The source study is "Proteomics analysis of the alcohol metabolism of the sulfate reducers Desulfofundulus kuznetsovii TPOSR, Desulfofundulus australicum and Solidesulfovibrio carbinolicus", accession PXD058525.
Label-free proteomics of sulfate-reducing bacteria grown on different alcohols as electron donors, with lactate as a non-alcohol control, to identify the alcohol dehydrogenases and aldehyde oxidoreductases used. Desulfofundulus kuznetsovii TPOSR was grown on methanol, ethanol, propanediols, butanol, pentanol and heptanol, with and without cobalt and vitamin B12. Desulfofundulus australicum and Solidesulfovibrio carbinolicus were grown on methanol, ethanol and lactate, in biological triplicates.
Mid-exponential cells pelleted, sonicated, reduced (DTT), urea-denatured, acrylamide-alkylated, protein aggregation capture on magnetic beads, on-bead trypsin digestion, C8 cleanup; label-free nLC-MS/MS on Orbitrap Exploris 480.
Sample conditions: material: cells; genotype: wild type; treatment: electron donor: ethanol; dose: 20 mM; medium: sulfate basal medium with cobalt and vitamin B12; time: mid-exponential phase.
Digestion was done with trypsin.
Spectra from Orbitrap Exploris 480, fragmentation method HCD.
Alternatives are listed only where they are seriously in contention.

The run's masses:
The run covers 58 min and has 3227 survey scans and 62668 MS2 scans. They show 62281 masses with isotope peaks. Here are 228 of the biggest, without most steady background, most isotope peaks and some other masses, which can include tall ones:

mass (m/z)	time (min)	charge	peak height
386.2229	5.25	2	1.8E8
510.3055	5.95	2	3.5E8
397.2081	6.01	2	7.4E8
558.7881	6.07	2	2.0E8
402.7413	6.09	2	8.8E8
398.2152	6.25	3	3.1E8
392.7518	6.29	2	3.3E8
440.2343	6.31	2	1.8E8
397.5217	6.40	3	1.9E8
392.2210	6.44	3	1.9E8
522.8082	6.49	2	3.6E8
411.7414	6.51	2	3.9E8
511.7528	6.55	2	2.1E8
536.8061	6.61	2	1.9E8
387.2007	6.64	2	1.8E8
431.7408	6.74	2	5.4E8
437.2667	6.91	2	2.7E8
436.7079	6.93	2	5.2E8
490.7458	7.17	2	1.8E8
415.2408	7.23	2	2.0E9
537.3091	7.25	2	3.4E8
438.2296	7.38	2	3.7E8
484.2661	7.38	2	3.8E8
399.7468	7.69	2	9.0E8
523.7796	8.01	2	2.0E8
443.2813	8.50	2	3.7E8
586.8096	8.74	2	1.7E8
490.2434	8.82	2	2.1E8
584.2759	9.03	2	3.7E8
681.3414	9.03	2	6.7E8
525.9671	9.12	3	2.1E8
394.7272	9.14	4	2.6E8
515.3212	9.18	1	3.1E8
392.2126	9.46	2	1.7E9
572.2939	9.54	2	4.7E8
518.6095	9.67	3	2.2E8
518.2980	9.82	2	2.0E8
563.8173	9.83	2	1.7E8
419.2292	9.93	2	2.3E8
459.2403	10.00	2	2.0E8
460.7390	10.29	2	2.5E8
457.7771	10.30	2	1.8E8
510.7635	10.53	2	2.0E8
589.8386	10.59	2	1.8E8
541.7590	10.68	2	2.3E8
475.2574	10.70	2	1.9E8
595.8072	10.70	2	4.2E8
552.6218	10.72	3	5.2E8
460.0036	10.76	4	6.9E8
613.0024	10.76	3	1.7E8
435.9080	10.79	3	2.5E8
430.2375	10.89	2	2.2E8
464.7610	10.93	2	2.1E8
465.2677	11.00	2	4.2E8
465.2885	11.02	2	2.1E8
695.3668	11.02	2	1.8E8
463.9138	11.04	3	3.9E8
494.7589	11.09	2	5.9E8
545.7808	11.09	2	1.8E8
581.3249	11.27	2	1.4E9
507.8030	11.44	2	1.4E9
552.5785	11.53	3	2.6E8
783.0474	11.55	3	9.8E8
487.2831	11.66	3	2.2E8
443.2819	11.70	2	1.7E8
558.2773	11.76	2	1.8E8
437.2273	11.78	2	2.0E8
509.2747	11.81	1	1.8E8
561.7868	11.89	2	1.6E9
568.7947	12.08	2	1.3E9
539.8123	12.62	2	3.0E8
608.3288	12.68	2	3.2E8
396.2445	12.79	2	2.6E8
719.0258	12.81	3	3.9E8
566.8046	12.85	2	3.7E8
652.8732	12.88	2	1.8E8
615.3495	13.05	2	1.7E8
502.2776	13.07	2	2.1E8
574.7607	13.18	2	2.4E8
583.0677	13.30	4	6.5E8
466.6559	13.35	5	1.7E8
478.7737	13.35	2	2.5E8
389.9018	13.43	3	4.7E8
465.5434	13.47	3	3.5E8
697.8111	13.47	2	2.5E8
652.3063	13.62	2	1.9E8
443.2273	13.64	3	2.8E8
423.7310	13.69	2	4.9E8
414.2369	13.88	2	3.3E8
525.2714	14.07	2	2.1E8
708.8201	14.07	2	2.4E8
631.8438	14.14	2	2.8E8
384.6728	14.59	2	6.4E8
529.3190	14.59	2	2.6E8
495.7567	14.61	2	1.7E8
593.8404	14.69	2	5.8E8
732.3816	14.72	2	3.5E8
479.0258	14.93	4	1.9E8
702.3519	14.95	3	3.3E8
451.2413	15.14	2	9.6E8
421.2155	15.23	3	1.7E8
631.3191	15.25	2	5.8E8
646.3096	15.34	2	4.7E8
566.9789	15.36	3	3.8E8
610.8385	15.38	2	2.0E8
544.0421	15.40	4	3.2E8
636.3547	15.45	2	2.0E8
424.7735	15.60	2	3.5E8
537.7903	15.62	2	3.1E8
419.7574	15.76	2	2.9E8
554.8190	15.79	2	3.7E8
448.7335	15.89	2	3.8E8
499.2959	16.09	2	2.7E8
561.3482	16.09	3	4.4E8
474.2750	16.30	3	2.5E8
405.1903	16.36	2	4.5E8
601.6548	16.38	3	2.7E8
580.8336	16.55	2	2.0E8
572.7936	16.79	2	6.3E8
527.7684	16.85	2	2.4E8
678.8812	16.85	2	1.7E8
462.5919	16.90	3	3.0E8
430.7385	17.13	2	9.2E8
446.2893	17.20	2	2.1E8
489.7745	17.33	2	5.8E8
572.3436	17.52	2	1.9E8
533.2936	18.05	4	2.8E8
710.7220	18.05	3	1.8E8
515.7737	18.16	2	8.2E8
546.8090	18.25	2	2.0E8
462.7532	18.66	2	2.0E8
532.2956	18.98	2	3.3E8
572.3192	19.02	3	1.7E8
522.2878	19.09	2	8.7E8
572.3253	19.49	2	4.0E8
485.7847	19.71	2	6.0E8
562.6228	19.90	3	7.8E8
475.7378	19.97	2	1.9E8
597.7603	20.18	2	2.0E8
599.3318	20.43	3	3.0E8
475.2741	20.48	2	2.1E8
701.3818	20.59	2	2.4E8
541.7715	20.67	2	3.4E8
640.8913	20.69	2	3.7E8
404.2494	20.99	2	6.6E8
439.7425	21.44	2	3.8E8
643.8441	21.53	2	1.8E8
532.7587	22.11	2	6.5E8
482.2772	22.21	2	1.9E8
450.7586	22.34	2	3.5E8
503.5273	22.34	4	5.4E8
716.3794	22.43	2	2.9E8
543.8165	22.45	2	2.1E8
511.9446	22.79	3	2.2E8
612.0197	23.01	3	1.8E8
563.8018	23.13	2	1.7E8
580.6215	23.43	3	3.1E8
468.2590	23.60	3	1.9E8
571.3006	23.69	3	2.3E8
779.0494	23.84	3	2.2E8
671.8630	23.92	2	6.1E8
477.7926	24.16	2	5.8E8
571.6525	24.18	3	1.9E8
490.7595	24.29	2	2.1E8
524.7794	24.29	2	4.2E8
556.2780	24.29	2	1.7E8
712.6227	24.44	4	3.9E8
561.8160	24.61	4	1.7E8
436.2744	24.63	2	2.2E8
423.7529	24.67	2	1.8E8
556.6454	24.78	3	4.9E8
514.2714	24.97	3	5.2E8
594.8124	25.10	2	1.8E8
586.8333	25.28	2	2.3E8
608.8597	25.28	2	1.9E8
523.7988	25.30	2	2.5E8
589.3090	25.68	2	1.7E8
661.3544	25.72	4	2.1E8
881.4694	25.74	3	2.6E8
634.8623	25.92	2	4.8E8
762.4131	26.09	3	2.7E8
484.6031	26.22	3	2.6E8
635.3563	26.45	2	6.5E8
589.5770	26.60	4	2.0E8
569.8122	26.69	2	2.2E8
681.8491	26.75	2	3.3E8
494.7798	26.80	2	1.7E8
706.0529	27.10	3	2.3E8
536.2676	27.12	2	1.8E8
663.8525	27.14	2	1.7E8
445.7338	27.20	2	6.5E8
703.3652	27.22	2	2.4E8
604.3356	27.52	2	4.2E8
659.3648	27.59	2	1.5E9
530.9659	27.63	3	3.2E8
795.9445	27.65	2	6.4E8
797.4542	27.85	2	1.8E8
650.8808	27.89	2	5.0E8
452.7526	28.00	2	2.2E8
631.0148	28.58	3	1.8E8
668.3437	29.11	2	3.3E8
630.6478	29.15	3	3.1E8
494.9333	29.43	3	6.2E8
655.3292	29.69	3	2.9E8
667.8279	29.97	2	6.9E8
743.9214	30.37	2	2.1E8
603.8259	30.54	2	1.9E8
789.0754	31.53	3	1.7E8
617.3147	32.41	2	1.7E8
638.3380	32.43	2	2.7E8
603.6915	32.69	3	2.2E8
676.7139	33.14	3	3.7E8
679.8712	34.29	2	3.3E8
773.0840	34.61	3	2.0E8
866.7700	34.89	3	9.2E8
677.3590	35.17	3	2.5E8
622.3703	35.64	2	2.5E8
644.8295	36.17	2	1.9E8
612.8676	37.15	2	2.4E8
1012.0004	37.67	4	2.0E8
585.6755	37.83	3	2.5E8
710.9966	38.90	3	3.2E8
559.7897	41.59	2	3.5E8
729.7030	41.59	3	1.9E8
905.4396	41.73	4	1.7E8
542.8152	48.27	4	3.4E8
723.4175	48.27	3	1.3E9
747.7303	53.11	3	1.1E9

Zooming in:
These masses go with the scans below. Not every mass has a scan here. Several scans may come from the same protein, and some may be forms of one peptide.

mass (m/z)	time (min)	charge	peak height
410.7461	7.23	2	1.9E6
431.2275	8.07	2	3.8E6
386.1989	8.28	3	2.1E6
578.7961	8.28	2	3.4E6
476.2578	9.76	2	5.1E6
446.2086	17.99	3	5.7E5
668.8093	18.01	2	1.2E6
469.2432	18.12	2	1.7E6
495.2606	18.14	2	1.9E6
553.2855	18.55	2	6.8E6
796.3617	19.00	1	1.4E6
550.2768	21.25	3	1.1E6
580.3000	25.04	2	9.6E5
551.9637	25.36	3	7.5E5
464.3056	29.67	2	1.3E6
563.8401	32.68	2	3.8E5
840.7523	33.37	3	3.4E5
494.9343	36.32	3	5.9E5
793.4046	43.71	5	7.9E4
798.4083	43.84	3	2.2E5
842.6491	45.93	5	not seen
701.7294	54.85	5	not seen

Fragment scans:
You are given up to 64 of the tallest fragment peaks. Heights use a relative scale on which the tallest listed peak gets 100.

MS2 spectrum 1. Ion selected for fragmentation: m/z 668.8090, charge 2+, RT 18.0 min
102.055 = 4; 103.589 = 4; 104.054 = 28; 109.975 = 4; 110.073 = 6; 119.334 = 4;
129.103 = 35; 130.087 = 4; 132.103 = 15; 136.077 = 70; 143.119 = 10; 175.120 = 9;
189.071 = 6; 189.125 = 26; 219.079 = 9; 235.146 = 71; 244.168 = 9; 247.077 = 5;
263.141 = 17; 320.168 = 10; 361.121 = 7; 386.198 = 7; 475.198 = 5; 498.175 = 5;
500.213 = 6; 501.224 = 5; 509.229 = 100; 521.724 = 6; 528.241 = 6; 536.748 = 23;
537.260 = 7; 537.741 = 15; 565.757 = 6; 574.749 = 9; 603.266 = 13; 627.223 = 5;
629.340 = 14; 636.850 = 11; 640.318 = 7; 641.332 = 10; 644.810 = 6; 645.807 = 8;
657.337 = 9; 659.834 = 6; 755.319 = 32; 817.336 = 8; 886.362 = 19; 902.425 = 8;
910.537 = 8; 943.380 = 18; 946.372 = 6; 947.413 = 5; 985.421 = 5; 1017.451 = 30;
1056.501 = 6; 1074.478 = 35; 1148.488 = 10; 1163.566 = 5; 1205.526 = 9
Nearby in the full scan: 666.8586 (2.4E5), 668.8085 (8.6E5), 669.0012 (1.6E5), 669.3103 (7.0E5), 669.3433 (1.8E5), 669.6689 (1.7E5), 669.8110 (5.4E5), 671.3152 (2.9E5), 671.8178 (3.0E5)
Likeliest peptide: YVKEHNMDMGL [confident]
Source protein: Zeta toxin family protein (C3Y92_02305, A0A4P6HHA1, Solidesulfovibrio carbinolicus)
Matched peaks: b(8)++ = 509.229, a(2)+ = 235.146, immonium Y = 136.077, y(9)+ = 1074.478, b(8)+ = 1017.451, immonium M = 104.054, y(2)+ = 189.125, b(2)+ = 263.141, y(1)+ = 132.103, y(9)++ = 537.741, a(5)+ = 629.340, b(10)++ = 603.266, y(3)+ = 320.168, b(9)+ = 1148.488, internal MD-CO = 219.079, b(9)++ = 574.749, b(5)+ = 657.337, b(10)+ = 1205.526, y(7)+ = 817.336, b(7)+ = 902.425, b(5)-NH3+ = 640.318, b(6)++ = 386.198, internal NMD = 361.121, internal MG = 189.071, y(8)+ = 946.372, immonium H = 110.073, internal MD = 247.077, immonium E = 102.055

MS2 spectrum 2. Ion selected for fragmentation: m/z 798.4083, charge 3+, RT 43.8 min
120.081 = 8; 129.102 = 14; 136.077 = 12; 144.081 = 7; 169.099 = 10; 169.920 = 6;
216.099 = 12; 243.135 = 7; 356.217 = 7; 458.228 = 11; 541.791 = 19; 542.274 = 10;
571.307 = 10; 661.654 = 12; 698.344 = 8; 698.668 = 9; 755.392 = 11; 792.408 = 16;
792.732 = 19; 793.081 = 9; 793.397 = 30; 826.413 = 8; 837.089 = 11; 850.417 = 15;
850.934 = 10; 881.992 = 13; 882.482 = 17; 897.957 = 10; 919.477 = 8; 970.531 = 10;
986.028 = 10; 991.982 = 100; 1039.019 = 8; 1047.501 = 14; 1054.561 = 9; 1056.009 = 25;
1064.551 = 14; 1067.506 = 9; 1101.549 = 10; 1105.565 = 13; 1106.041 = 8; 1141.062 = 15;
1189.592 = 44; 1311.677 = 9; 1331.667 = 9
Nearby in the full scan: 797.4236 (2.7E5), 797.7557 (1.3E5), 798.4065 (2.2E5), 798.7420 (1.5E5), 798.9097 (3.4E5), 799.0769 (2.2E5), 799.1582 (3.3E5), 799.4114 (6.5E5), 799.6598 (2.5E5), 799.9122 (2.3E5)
Likeliest peptide: unassigned

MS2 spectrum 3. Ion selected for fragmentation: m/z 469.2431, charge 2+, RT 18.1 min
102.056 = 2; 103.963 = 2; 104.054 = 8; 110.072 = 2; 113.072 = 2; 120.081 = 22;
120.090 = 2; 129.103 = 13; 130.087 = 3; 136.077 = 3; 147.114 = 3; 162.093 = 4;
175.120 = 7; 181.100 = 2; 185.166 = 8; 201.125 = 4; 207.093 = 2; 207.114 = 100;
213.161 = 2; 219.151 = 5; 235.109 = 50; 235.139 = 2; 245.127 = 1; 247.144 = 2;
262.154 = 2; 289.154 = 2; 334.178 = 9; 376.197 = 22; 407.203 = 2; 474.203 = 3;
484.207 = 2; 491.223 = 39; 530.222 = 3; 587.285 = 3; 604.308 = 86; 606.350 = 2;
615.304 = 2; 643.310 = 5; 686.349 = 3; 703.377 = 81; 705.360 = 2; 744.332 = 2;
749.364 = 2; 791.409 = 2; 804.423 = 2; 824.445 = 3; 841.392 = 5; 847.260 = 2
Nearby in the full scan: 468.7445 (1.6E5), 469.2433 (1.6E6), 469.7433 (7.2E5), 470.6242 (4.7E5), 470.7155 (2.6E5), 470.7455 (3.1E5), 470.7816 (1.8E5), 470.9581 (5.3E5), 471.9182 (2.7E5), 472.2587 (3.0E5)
Likeliest peptide: SFVLDNSR [confident]
Source protein: Zeta toxin family protein (C3Y92_02305, A0A4P6HHA1, Solidesulfovibrio carbinolicus)
Matched peaks: a(2)+ = 207.114, y(5)+ = 604.308, y(6)+ = 703.377, b(2)+ = 235.109, y(4)+ = 491.223, y(3)+ = 376.197, immonium F = 120.081, b(3)+ = 334.178, internal VL-CO = 185.166, y(1)+ = 175.120, internal FV-CO = 219.151, y(5)-NH3+ = 587.285, y(6)-NH3+ = 686.349, internal VL = 213.161, y(2)+ = 262.154, internal FV = 247.144, y(2)-NH3+ = 245.127

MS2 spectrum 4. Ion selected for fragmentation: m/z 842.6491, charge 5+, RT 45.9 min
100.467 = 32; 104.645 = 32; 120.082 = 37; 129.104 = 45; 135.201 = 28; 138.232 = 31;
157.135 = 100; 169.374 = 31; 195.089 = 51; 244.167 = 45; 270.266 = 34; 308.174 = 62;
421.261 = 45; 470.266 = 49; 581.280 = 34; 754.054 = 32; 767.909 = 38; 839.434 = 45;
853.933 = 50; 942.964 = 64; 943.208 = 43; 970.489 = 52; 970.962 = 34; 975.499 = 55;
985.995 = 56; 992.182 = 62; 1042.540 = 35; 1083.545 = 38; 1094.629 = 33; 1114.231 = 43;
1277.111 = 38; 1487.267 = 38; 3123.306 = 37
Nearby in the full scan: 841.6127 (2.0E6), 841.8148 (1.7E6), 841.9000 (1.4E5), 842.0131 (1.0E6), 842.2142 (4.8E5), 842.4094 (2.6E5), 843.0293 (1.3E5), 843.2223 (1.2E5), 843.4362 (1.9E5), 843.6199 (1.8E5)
Likeliest peptide: no confident match

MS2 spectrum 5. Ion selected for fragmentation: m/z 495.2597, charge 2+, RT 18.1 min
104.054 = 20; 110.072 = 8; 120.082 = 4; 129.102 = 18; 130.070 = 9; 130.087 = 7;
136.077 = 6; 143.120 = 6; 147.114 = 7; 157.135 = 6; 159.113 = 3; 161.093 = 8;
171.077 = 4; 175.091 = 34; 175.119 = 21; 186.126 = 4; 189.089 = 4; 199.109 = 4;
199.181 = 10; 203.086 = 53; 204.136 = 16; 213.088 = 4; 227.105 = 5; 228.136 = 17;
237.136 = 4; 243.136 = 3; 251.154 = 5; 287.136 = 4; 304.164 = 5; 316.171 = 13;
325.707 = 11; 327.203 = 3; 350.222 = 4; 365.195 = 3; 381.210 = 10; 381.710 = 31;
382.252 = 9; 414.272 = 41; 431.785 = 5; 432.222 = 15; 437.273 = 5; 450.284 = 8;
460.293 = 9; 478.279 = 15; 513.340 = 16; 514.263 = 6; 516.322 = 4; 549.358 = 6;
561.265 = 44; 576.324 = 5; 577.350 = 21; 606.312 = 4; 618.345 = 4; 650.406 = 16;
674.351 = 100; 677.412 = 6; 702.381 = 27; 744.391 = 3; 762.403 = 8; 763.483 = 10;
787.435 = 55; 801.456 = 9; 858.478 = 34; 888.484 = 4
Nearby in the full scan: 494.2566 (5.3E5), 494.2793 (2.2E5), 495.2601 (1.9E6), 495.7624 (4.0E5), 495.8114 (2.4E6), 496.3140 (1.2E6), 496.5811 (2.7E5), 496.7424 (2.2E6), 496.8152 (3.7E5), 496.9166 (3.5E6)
Likeliest peptide: MAILEQER [confident]
Source protein: Zeta toxin family protein (C3Y92_02305, A0A4P6HHA1, Solidesulfovibrio carbinolicus)
Matched peaks: y(5)+ = 674.351, y(6)+ = 787.435, b(2)+ = 203.086, y(4)+ = 561.265, a(2)+ = 175.091, y(7)+ = 858.478, y(1)+ = 175.119, immonium M = 104.054, y(3)+ = 432.222, b(3)+ = 316.171, y(2)+ = 304.164, y(2)-NH3+ = 287.136, internal LE = 243.136
Likely interfering peptide: AGVLHVPLGK/2 at m/z 495.81, with y(1)+ = 147.114, y(2)+ = 204.136, b(3)+ = 228.136, y(4)+ = 414.272, b(5)+ = 478.279, y(5)+ = 513.340, b(6)+ = 577.350, y(6)+ = 650.406, y(7)+ = 763.483

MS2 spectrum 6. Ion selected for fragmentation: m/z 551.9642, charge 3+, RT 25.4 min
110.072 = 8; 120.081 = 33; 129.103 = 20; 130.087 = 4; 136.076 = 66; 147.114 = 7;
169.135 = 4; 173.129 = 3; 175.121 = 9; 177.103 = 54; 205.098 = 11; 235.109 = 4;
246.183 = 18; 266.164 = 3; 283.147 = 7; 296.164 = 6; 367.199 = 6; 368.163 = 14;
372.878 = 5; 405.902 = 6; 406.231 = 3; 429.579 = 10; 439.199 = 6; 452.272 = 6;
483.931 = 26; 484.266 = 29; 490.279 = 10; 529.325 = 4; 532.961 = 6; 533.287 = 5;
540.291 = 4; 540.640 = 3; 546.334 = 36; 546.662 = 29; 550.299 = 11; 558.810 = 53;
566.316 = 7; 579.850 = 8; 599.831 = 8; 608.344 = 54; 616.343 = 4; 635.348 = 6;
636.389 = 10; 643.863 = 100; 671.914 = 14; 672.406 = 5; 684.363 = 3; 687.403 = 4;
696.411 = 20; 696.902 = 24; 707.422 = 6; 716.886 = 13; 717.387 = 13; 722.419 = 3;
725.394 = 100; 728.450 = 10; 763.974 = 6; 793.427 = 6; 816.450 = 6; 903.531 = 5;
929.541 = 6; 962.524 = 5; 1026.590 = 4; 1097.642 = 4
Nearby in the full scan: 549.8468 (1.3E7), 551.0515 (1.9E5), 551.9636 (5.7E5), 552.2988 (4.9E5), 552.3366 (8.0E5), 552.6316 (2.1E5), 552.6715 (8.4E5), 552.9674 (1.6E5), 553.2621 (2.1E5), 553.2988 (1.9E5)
Likeliest peptide: unknown

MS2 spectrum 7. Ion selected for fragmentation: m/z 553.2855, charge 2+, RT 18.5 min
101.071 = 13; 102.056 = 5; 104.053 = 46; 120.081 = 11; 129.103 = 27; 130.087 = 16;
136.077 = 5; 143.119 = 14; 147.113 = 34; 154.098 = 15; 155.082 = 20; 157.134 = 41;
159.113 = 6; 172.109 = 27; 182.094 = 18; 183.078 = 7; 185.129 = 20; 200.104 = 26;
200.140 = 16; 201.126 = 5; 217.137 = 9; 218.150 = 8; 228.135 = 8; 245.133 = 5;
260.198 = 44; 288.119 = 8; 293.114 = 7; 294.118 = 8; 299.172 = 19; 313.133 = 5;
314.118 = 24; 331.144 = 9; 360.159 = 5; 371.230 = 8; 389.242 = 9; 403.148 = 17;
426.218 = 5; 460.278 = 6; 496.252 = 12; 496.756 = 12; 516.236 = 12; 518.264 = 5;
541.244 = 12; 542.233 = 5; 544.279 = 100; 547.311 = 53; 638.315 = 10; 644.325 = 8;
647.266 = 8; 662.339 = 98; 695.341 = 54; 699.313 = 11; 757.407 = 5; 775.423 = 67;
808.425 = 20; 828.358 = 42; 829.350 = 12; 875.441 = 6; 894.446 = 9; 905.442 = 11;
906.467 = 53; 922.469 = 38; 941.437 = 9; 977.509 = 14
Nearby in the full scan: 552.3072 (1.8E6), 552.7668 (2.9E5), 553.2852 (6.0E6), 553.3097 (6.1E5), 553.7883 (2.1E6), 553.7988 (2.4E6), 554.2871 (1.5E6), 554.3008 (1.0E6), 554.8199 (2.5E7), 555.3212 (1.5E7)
Likeliest peptide: QAMLDSAEIK [confident]
Source protein: Alanine dehydrogenase (ald, A0A4P6HQC8, Solidesulfovibrio carbinolicus)
Matched peaks: prec-H2O++ = 544.279, y(6)+ = 662.339, y(7)+ = 775.423, y(5)+ = 547.311, y(8)+ = 906.467, immonium M = 104.053, y(2)+ = 260.198, b(8)-H2O+ = 828.358, y(1)+ = 147.113, y(1)-H2O+ = 129.103, a(2)+ = 172.109, b(2)+ = 200.104, b(3)-NH3+ = 314.118, b(2)-H2O+ = 182.094, internal DSAE = 403.148, y(1)-NH3+ = 130.087, y(9)+ = 977.509, a(1)+ = 101.071, b(8)-NH3+ = 829.350, b(5)-H2O+ = 541.244, b(7)-H2O+ = 699.313, internal ML-CO = 217.137, b(9)-H2O+ = 941.437, y(3)+ = 389.242, b(3)+ = 331.144, internal SAE = 288.119, y(6)-H2O+ = 644.325, y(3)-H2O+ = 371.230, b(2)-NH3+ = 183.078, y(4)+ = 460.278, internal MLD = 360.159, b(3)-H2O+ = 313.133, immonium E = 102.056, b(5)-NH3+ = 542.233, internal ML = 245.133, y(7)-H2O+ = 757.407, b(4)-H2O+ = 426.218
Likely interfering peptide: ALNLGYQEAK/2 at m/z 553.80, with b(2)+ = 185.129, y(2)+ = 218.150, b(3)+ = 299.172, y(5)+ = 638.315, y(6)+ = 695.341, y(7)+ = 808.425, y(8)+ = 922.469

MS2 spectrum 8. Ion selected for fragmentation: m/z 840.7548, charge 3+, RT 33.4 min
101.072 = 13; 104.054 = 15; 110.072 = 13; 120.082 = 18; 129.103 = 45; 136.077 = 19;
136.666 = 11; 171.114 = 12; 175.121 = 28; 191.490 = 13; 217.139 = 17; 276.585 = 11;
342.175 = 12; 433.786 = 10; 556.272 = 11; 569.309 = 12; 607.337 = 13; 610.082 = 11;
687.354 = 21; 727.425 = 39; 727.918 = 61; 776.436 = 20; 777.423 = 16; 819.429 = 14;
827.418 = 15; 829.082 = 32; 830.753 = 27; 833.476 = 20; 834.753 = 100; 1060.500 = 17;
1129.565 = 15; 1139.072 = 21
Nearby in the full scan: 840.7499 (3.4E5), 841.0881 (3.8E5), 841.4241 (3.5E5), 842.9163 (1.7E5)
Likeliest peptide: unknown

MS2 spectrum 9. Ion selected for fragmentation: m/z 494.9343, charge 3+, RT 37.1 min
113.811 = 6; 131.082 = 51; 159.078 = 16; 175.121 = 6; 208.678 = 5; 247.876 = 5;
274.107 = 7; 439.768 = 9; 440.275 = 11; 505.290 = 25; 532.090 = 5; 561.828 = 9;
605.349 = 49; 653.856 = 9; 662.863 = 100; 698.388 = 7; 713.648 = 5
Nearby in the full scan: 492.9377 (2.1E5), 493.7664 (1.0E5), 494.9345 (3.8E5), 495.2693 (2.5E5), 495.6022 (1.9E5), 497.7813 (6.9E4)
Likeliest peptide: no peptide assigned

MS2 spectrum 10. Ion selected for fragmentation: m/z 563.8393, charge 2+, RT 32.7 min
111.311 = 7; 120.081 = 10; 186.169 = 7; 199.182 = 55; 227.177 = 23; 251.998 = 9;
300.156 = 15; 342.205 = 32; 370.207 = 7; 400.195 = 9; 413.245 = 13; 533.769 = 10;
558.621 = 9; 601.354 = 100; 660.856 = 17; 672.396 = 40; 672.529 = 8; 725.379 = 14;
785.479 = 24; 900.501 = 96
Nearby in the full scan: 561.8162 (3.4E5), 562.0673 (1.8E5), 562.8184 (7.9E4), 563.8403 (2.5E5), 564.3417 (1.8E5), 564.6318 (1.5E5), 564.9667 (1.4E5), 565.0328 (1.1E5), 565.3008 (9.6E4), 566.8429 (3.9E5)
Likeliest peptide: LLDLAPVMVR [fairly confident]
Source protein: histidine kinase (C3Y92_04730, A0A4P6HJF2, Solidesulfovibrio carbinolicus)
Matched peaks: y(5)+ = 601.354, y(8)+ = 900.501, a(2)+ = 199.182, y(6)+ = 672.396, b(3)+ = 342.205, y(7)+ = 785.479, b(2)+ = 227.177, internal DLA = 300.156, internal LDLA = 413.245

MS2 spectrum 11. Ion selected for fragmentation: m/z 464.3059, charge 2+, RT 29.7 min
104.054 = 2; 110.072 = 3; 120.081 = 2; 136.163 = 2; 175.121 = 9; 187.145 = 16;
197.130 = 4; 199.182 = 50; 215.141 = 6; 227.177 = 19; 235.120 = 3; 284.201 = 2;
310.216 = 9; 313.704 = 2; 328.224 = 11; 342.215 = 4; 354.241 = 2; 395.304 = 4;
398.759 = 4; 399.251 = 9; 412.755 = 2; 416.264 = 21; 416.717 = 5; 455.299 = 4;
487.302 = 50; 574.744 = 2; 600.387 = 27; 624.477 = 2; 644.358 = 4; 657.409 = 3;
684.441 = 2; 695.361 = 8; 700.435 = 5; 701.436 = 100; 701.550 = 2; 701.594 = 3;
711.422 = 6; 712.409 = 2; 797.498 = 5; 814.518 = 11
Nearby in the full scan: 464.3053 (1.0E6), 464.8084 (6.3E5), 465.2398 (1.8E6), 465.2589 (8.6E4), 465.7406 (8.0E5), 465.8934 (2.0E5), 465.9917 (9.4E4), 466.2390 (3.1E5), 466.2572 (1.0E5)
Likeliest peptide: LLTLAGLAR [confident]
Source protein: NAD(+) diphosphatase (C3Y92_12980, A0A4P6HRM6, Solidesulfovibrio carbinolicus)
Matched peaks: y(7)+ = 701.436, a(2)+ = 199.182, y(5)+ = 487.302, y(6)+ = 600.387, y(4)+ = 416.264, b(2)+ = 227.177, internal LT-CO = 187.145, b(3)+ = 328.224, y(8)+ = 814.518, y(8)-NH3++ = 399.251, b(3)-H2O+ = 310.216, y(1)+ = 175.121, internal LT = 215.141, y(8)-NH3+ = 797.498, y(3)-NH3+ = 342.215, y(8)-H2O++ = 398.759, prec-H2O++ = 455.299, internal LT-H2O = 197.130

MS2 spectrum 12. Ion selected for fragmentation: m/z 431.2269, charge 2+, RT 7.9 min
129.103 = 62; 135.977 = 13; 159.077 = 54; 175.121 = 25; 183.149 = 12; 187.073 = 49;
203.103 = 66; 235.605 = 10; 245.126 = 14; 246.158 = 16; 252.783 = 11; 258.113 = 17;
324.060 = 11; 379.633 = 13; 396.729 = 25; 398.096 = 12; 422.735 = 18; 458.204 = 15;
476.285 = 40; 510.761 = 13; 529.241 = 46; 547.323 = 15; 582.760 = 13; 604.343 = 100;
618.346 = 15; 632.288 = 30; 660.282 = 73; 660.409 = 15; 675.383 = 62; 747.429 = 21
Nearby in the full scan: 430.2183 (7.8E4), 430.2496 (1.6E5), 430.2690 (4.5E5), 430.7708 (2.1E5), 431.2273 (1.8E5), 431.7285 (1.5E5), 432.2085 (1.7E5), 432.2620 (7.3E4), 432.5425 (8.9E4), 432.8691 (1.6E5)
Likeliest peptide: DAAGATISR [confident]
Source protein: histidine kinase (C3Y92_04730, A0A4P6HJF2, Solidesulfovibrio carbinolicus)
Matched peaks: y(6)+ = 604.343, y(7)+ = 675.383, a(2)+ = 159.077, b(2)+ = 187.073, y(4)+ = 476.285, y(1)+ = 175.121, b(3)+ = 258.113, y(5)+ = 547.323, y(2)-NH3+ = 245.126

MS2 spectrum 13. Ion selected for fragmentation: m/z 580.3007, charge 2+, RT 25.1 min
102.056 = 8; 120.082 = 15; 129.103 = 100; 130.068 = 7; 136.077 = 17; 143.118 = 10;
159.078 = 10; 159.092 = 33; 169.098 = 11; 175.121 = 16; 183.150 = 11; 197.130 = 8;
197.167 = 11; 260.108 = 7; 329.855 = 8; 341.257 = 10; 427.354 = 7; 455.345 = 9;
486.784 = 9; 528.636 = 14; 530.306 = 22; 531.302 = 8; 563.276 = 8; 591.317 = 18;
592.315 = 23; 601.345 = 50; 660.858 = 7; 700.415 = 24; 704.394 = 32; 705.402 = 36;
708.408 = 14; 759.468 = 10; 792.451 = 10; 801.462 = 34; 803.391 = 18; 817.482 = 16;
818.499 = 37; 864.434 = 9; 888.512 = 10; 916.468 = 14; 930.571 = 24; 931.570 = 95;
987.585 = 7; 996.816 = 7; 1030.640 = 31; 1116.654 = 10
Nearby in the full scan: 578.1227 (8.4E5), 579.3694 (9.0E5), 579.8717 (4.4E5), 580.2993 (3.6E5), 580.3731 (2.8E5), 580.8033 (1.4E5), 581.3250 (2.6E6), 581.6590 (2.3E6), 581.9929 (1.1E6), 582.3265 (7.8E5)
Likeliest peptide: DGWTVAGGQLR [fairly confident]
Source protein: histidine kinase (C3Y92_04730, A0A4P6HJF2, Solidesulfovibrio carbinolicus)
Matched peaks: y(6)+ = 601.345, y(8)+ = 801.462, immonium W = 159.092, y(7)+ = 700.415, y(5)+ = 530.306, y(1)+ = 175.121
Likely interfering peptide: KVLLLSSLER/2 at m/z 579.37, with b(3)+ = 341.257, y(5)+ = 591.317, y(6)+ = 704.394, y(7)+ = 817.482, y(8)+ = 930.571

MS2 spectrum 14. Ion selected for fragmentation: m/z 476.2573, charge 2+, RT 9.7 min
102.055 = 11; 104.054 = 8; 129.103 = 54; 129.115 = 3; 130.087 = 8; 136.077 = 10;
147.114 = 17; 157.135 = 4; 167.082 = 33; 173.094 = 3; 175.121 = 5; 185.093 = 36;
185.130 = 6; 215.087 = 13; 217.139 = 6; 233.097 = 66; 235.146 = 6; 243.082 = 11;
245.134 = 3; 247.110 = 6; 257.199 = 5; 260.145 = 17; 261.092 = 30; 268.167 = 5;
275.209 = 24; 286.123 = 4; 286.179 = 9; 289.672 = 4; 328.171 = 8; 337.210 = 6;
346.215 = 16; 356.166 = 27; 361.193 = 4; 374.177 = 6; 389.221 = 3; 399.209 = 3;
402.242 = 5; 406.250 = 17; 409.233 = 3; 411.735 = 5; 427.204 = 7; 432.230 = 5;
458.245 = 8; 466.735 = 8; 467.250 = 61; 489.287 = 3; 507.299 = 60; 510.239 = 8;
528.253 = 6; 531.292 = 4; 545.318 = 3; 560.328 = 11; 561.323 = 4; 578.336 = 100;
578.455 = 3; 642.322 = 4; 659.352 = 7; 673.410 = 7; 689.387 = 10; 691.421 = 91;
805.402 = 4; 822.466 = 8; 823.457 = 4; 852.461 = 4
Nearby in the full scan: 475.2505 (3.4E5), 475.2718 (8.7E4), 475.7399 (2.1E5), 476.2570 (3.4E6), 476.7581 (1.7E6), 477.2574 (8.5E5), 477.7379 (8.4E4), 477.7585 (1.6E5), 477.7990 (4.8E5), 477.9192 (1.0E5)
Likeliest peptide: EMLATMKK [confident]
Source protein: Alanine dehydrogenase (ald, A0A4P6HQC8, Solidesulfovibrio carbinolicus)
Matched peaks: y(5)+ = 578.336, y(6)+ = 691.421, a(2)+ = 233.097, prec-H2O++ = 467.250, y(4)+ = 507.299, y(1)-H2O+ = 129.103, b(2)+ = 261.092, b(3)-H2O+ = 356.166, y(2)+ = 275.209, internal MK = 260.145, y(1)+ = 147.114, y(3)+ = 406.250, y(6)++ = 346.215, b(2)-H2O+ = 243.082, y(5)-H2O+ = 560.328, a(1)+ = 102.055, internal LAT = 286.179, immonium M = 104.054, y(1)-NH3+ = 130.087, y(7)+ = 822.466, b(4)-H2O+ = 427.204, y(6)-H2O+ = 673.410, b(3)+ = 374.177, internal ML-CO = 217.139, b(5)-H2O+ = 528.253, y(6)-H2O++ = 337.210, internal LA = 185.130, internal LAT-H2O = 268.167, y(7)++ = 411.735, internal ATMK = 432.230, y(2)-H2O+ = 257.199, internal TMK = 361.193, b(7)+ = 805.402, internal LA-CO = 157.135, y(5)++ = 289.672, internal AT = 173.094, y(4)-H2O+ = 489.287, internal ML = 245.134, y(3)-NH3+ = 389.221

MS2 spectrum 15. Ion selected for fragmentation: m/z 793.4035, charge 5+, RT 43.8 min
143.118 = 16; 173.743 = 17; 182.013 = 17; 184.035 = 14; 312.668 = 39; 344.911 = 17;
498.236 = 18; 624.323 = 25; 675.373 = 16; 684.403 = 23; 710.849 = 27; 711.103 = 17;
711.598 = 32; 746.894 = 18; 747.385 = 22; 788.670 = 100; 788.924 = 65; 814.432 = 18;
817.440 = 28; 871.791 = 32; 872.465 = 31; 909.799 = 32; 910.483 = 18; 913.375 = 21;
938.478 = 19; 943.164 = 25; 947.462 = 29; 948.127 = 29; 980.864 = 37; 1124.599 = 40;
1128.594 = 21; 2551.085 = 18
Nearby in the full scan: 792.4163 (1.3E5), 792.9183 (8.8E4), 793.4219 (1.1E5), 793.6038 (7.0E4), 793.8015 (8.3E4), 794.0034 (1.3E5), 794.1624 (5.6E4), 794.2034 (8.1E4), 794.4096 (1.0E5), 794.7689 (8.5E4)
Likeliest peptide: no reliable match

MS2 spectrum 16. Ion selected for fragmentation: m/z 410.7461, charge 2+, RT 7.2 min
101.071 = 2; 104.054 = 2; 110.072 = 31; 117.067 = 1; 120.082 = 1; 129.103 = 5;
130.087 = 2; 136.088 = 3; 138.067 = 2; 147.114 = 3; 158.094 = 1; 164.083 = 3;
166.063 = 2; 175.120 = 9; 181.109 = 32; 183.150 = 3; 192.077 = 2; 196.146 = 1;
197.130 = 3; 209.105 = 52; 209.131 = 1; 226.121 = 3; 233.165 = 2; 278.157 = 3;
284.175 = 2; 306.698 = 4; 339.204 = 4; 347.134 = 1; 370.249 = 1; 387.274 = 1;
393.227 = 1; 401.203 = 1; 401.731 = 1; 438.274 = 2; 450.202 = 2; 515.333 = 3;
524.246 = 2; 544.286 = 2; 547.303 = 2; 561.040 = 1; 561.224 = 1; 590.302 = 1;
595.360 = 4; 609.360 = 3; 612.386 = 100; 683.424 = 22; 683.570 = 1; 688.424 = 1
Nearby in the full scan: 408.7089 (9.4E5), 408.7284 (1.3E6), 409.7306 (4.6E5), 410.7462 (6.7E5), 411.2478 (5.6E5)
Likeliest peptide: HAPQLVR [confident]
Source protein: NAD(+) diphosphatase (C3Y92_12980, A0A4P6HRM6, Solidesulfovibrio carbinolicus)
Matched peaks: y(5)+ = 612.386, b(2)+ = 209.105, a(2)+ = 181.109, immonium H = 110.072, y(6)+ = 683.424, y(1)+ = 175.120, y(5)++ = 306.698, y(5)-NH3+ = 595.360, internal PQL = 339.204, internal PQ = 226.121, y(4)+ = 515.333, internal PQLV = 438.274, immonium Q = 101.071, b(5)+ = 547.303, y(3)+ = 387.274, y(1)-NH3+ = 158.094, y(3)-NH3+ = 370.249

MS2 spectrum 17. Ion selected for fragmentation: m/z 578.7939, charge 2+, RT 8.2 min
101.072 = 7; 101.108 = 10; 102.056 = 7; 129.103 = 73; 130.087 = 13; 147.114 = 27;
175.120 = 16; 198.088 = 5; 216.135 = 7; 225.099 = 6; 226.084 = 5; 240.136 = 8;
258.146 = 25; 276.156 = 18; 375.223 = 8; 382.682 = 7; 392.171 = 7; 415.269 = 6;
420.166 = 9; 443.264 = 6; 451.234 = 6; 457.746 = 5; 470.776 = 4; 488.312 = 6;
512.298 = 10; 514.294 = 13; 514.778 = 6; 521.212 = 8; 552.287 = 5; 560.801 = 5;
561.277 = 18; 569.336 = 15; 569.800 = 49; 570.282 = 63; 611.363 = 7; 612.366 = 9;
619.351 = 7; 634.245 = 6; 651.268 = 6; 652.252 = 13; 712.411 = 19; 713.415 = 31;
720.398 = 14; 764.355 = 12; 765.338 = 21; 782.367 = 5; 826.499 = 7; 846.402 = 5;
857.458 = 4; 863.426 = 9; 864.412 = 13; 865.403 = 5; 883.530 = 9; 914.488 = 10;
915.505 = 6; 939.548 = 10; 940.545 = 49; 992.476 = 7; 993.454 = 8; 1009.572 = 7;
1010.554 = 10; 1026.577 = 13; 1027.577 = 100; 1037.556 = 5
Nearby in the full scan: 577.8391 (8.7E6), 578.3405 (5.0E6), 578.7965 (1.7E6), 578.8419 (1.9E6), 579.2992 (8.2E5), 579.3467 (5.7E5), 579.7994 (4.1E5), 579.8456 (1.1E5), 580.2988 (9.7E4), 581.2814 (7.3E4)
Likeliest peptide: QNGHTMLVEK [confident]
Source protein: Alanine dehydrogenase (ald, A0A4P6HQC8, Solidesulfovibrio carbinolicus)
Matched peaks: y(1)-H2O+ = 129.103, prec-NH3++ = 570.282, y(1)+ = 147.114, y(2)-H2O+ = 258.146, b(7)-NH3+ = 765.338, y(2)+ = 276.156, y(6)+ = 720.398, y(1)-NH3+ = 130.087, b(8)-NH3+ = 864.412, b(6)-NH3+ = 652.252, b(7)-H2O+ = 764.355, immonium K = 101.108, y(8)+ = 914.488, b(8)-H2O+ = 863.426, b(4)-NH3+ = 420.166, b(9)-NH3+ = 993.454, y(3)+ = 375.223, b(5)-NH3+ = 521.212, y(5)+ = 619.351, immonium E = 102.056, a(1)+ = 101.072, b(7)-H2O++ = 382.682, b(9)-H2O+ = 992.476, b(6)-H2O+ = 651.268, b(2)-H2O+ = 225.099, y(4)+ = 488.312, b(7)+ = 782.367, y(8)++ = 457.746, b(2)-NH3+ = 226.084, y(7)+ = 857.458
Likely interfering peptide: KSGGITVSHLR/2 at m/z 577.84, with y(1)+ = 175.120, b(2)+ = 216.135, b(5)+ = 443.264, y(4)+ = 512.298, y(5)+ = 611.363, y(6)+ = 712.411, y(9)+ = 939.548, y(10)+ = 1026.577

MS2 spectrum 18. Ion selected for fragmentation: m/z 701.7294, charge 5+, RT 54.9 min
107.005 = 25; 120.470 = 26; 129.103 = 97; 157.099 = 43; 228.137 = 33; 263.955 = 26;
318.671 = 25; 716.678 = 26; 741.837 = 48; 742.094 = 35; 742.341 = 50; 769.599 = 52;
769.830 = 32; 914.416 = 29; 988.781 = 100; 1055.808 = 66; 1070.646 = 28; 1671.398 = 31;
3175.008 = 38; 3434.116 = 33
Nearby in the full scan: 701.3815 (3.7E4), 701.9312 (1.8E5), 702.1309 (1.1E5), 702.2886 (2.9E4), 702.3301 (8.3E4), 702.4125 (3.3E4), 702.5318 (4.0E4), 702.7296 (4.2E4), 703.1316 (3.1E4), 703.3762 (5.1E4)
Likeliest peptide: no reliable match

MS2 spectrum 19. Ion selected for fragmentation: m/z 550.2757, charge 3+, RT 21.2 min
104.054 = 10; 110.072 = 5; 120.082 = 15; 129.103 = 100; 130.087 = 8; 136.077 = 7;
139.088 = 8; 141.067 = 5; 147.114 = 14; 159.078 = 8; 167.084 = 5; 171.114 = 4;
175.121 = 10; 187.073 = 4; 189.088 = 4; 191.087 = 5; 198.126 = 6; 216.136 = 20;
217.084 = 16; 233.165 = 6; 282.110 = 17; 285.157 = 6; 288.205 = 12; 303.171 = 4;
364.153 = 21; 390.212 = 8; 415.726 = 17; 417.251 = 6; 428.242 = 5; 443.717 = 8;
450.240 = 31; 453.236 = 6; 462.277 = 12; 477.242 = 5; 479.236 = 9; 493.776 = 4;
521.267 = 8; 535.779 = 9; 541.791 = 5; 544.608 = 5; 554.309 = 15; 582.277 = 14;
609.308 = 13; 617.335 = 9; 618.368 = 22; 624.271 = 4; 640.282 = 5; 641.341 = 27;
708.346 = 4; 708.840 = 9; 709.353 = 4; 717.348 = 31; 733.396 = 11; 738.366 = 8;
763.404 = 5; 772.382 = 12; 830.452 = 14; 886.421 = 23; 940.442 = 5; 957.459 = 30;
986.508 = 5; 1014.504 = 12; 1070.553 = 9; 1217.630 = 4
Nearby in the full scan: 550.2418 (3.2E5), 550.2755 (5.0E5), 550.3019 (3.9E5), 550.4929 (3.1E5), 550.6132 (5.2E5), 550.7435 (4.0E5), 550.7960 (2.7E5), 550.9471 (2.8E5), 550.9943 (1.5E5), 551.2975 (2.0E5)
Likeliest peptide: SKSEFLANMSHEIR [fairly confident]
Source protein: histidine kinase (C3Y92_04730, A0A4P6HJF2, Solidesulfovibrio carbinolicus)
Matched peaks: y(12)++ = 717.348, y(8)+ = 957.459, y(5)+ = 641.341, y(7)+ = 886.421, internal SEF = 364.153, b(2)+ = 216.136, internal SE = 217.084, y(4)+ = 554.309, immonium F = 120.082, y(10)++ = 609.308, y(6)+ = 772.382, y(2)+ = 288.205, immonium M = 104.054, y(1)+ = 175.121, y(8)++ = 479.236, y(12)-NH3++ = 708.840, y(9)+ = 1070.553, y(9)++ = 535.779, y(13)+++ = 521.267, y(7)++ = 443.717, y(3)+ = 417.251, b(3)-H2O+ = 285.157, b(2)-H2O+ = 198.126, prec-NH3+++ = 544.608, immonium H = 110.072, b(7)+ = 763.404, y(8)-NH3+ = 940.442, y(10)+ = 1217.630, internal SE-CO = 189.088, b(3)+ = 303.171, y(12)-H2O++ = 708.346

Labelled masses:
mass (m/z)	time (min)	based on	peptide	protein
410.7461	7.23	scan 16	HAPQLVR	NAD(+) diphosphatase (A0A4P6HRM6)
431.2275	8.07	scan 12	DAAGATISR	histidine kinase (A0A4P6HJF2)
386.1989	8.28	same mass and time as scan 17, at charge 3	QNGHTMLVEK	ald
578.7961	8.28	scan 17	QNGHTMLVEK	ald
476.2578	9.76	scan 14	EMLATMKK	ald
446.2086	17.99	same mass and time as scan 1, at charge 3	YVKEHNMDMGL	Zeta toxin family protein (A0A4P6HHA1)
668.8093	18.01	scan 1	YVKEHNMDMGL	Zeta toxin family protein (A0A4P6HHA1)
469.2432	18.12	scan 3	SFVLDNSR	Zeta toxin family protein (A0A4P6HHA1)
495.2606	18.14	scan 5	MAILEQER	Zeta toxin family protein (A0A4P6HHA1)
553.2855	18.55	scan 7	QAMLDSAEIK	ald
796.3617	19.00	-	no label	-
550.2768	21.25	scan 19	SKSEFLANMSHEIR	histidine kinase (A0A4P6HJF2)
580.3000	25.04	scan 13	DGWTVAGGQLR	histidine kinase (A0A4P6HJF2)
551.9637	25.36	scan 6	no label	-
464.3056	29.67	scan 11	LLTLAGLAR	NAD(+) diphosphatase (A0A4P6HRM6)
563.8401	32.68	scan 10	LLDLAPVMVR	histidine kinase (A0A4P6HJF2)
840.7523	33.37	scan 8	no label	-
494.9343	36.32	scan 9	no label	-
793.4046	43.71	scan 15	no label	-
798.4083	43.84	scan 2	no label	-
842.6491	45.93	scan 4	no label	-
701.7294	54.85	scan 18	no label	-

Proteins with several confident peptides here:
- Scans 1, 3 and 5: 3 peptides of Zeta toxin family protein (C3Y92_02305, A0A4P6HHA1, Solidesulfovibrio carbinolicus). These scans cover residues 54-61, 148-155 and 189-199 of its 199 residues.
- Scans 7, 14 and 17: 3 peptides of Alanine dehydrogenase (ald, A0A4P6HQC8, Solidesulfovibrio carbinolicus). These scans cover residues 28-37, 253-260 and 331-340 of its 370 residues.
- Scans 10, 12, 13 and 19: 4 peptides of histidine kinase (C3Y92_04730, A0A4P6HJF2, Solidesulfovibrio carbinolicus). These scans cover residues 89-99, 862-871, 1072-1080 and 1645-1658 of its 2024 residues.
- Scans 11 and 16: 2 peptides of NAD(+) diphosphatase (C3Y92_12980, A0A4P6HRM6, Solidesulfovibrio carbinolicus). These scans cover residues 110-118 and 281-287 of its 292 residues.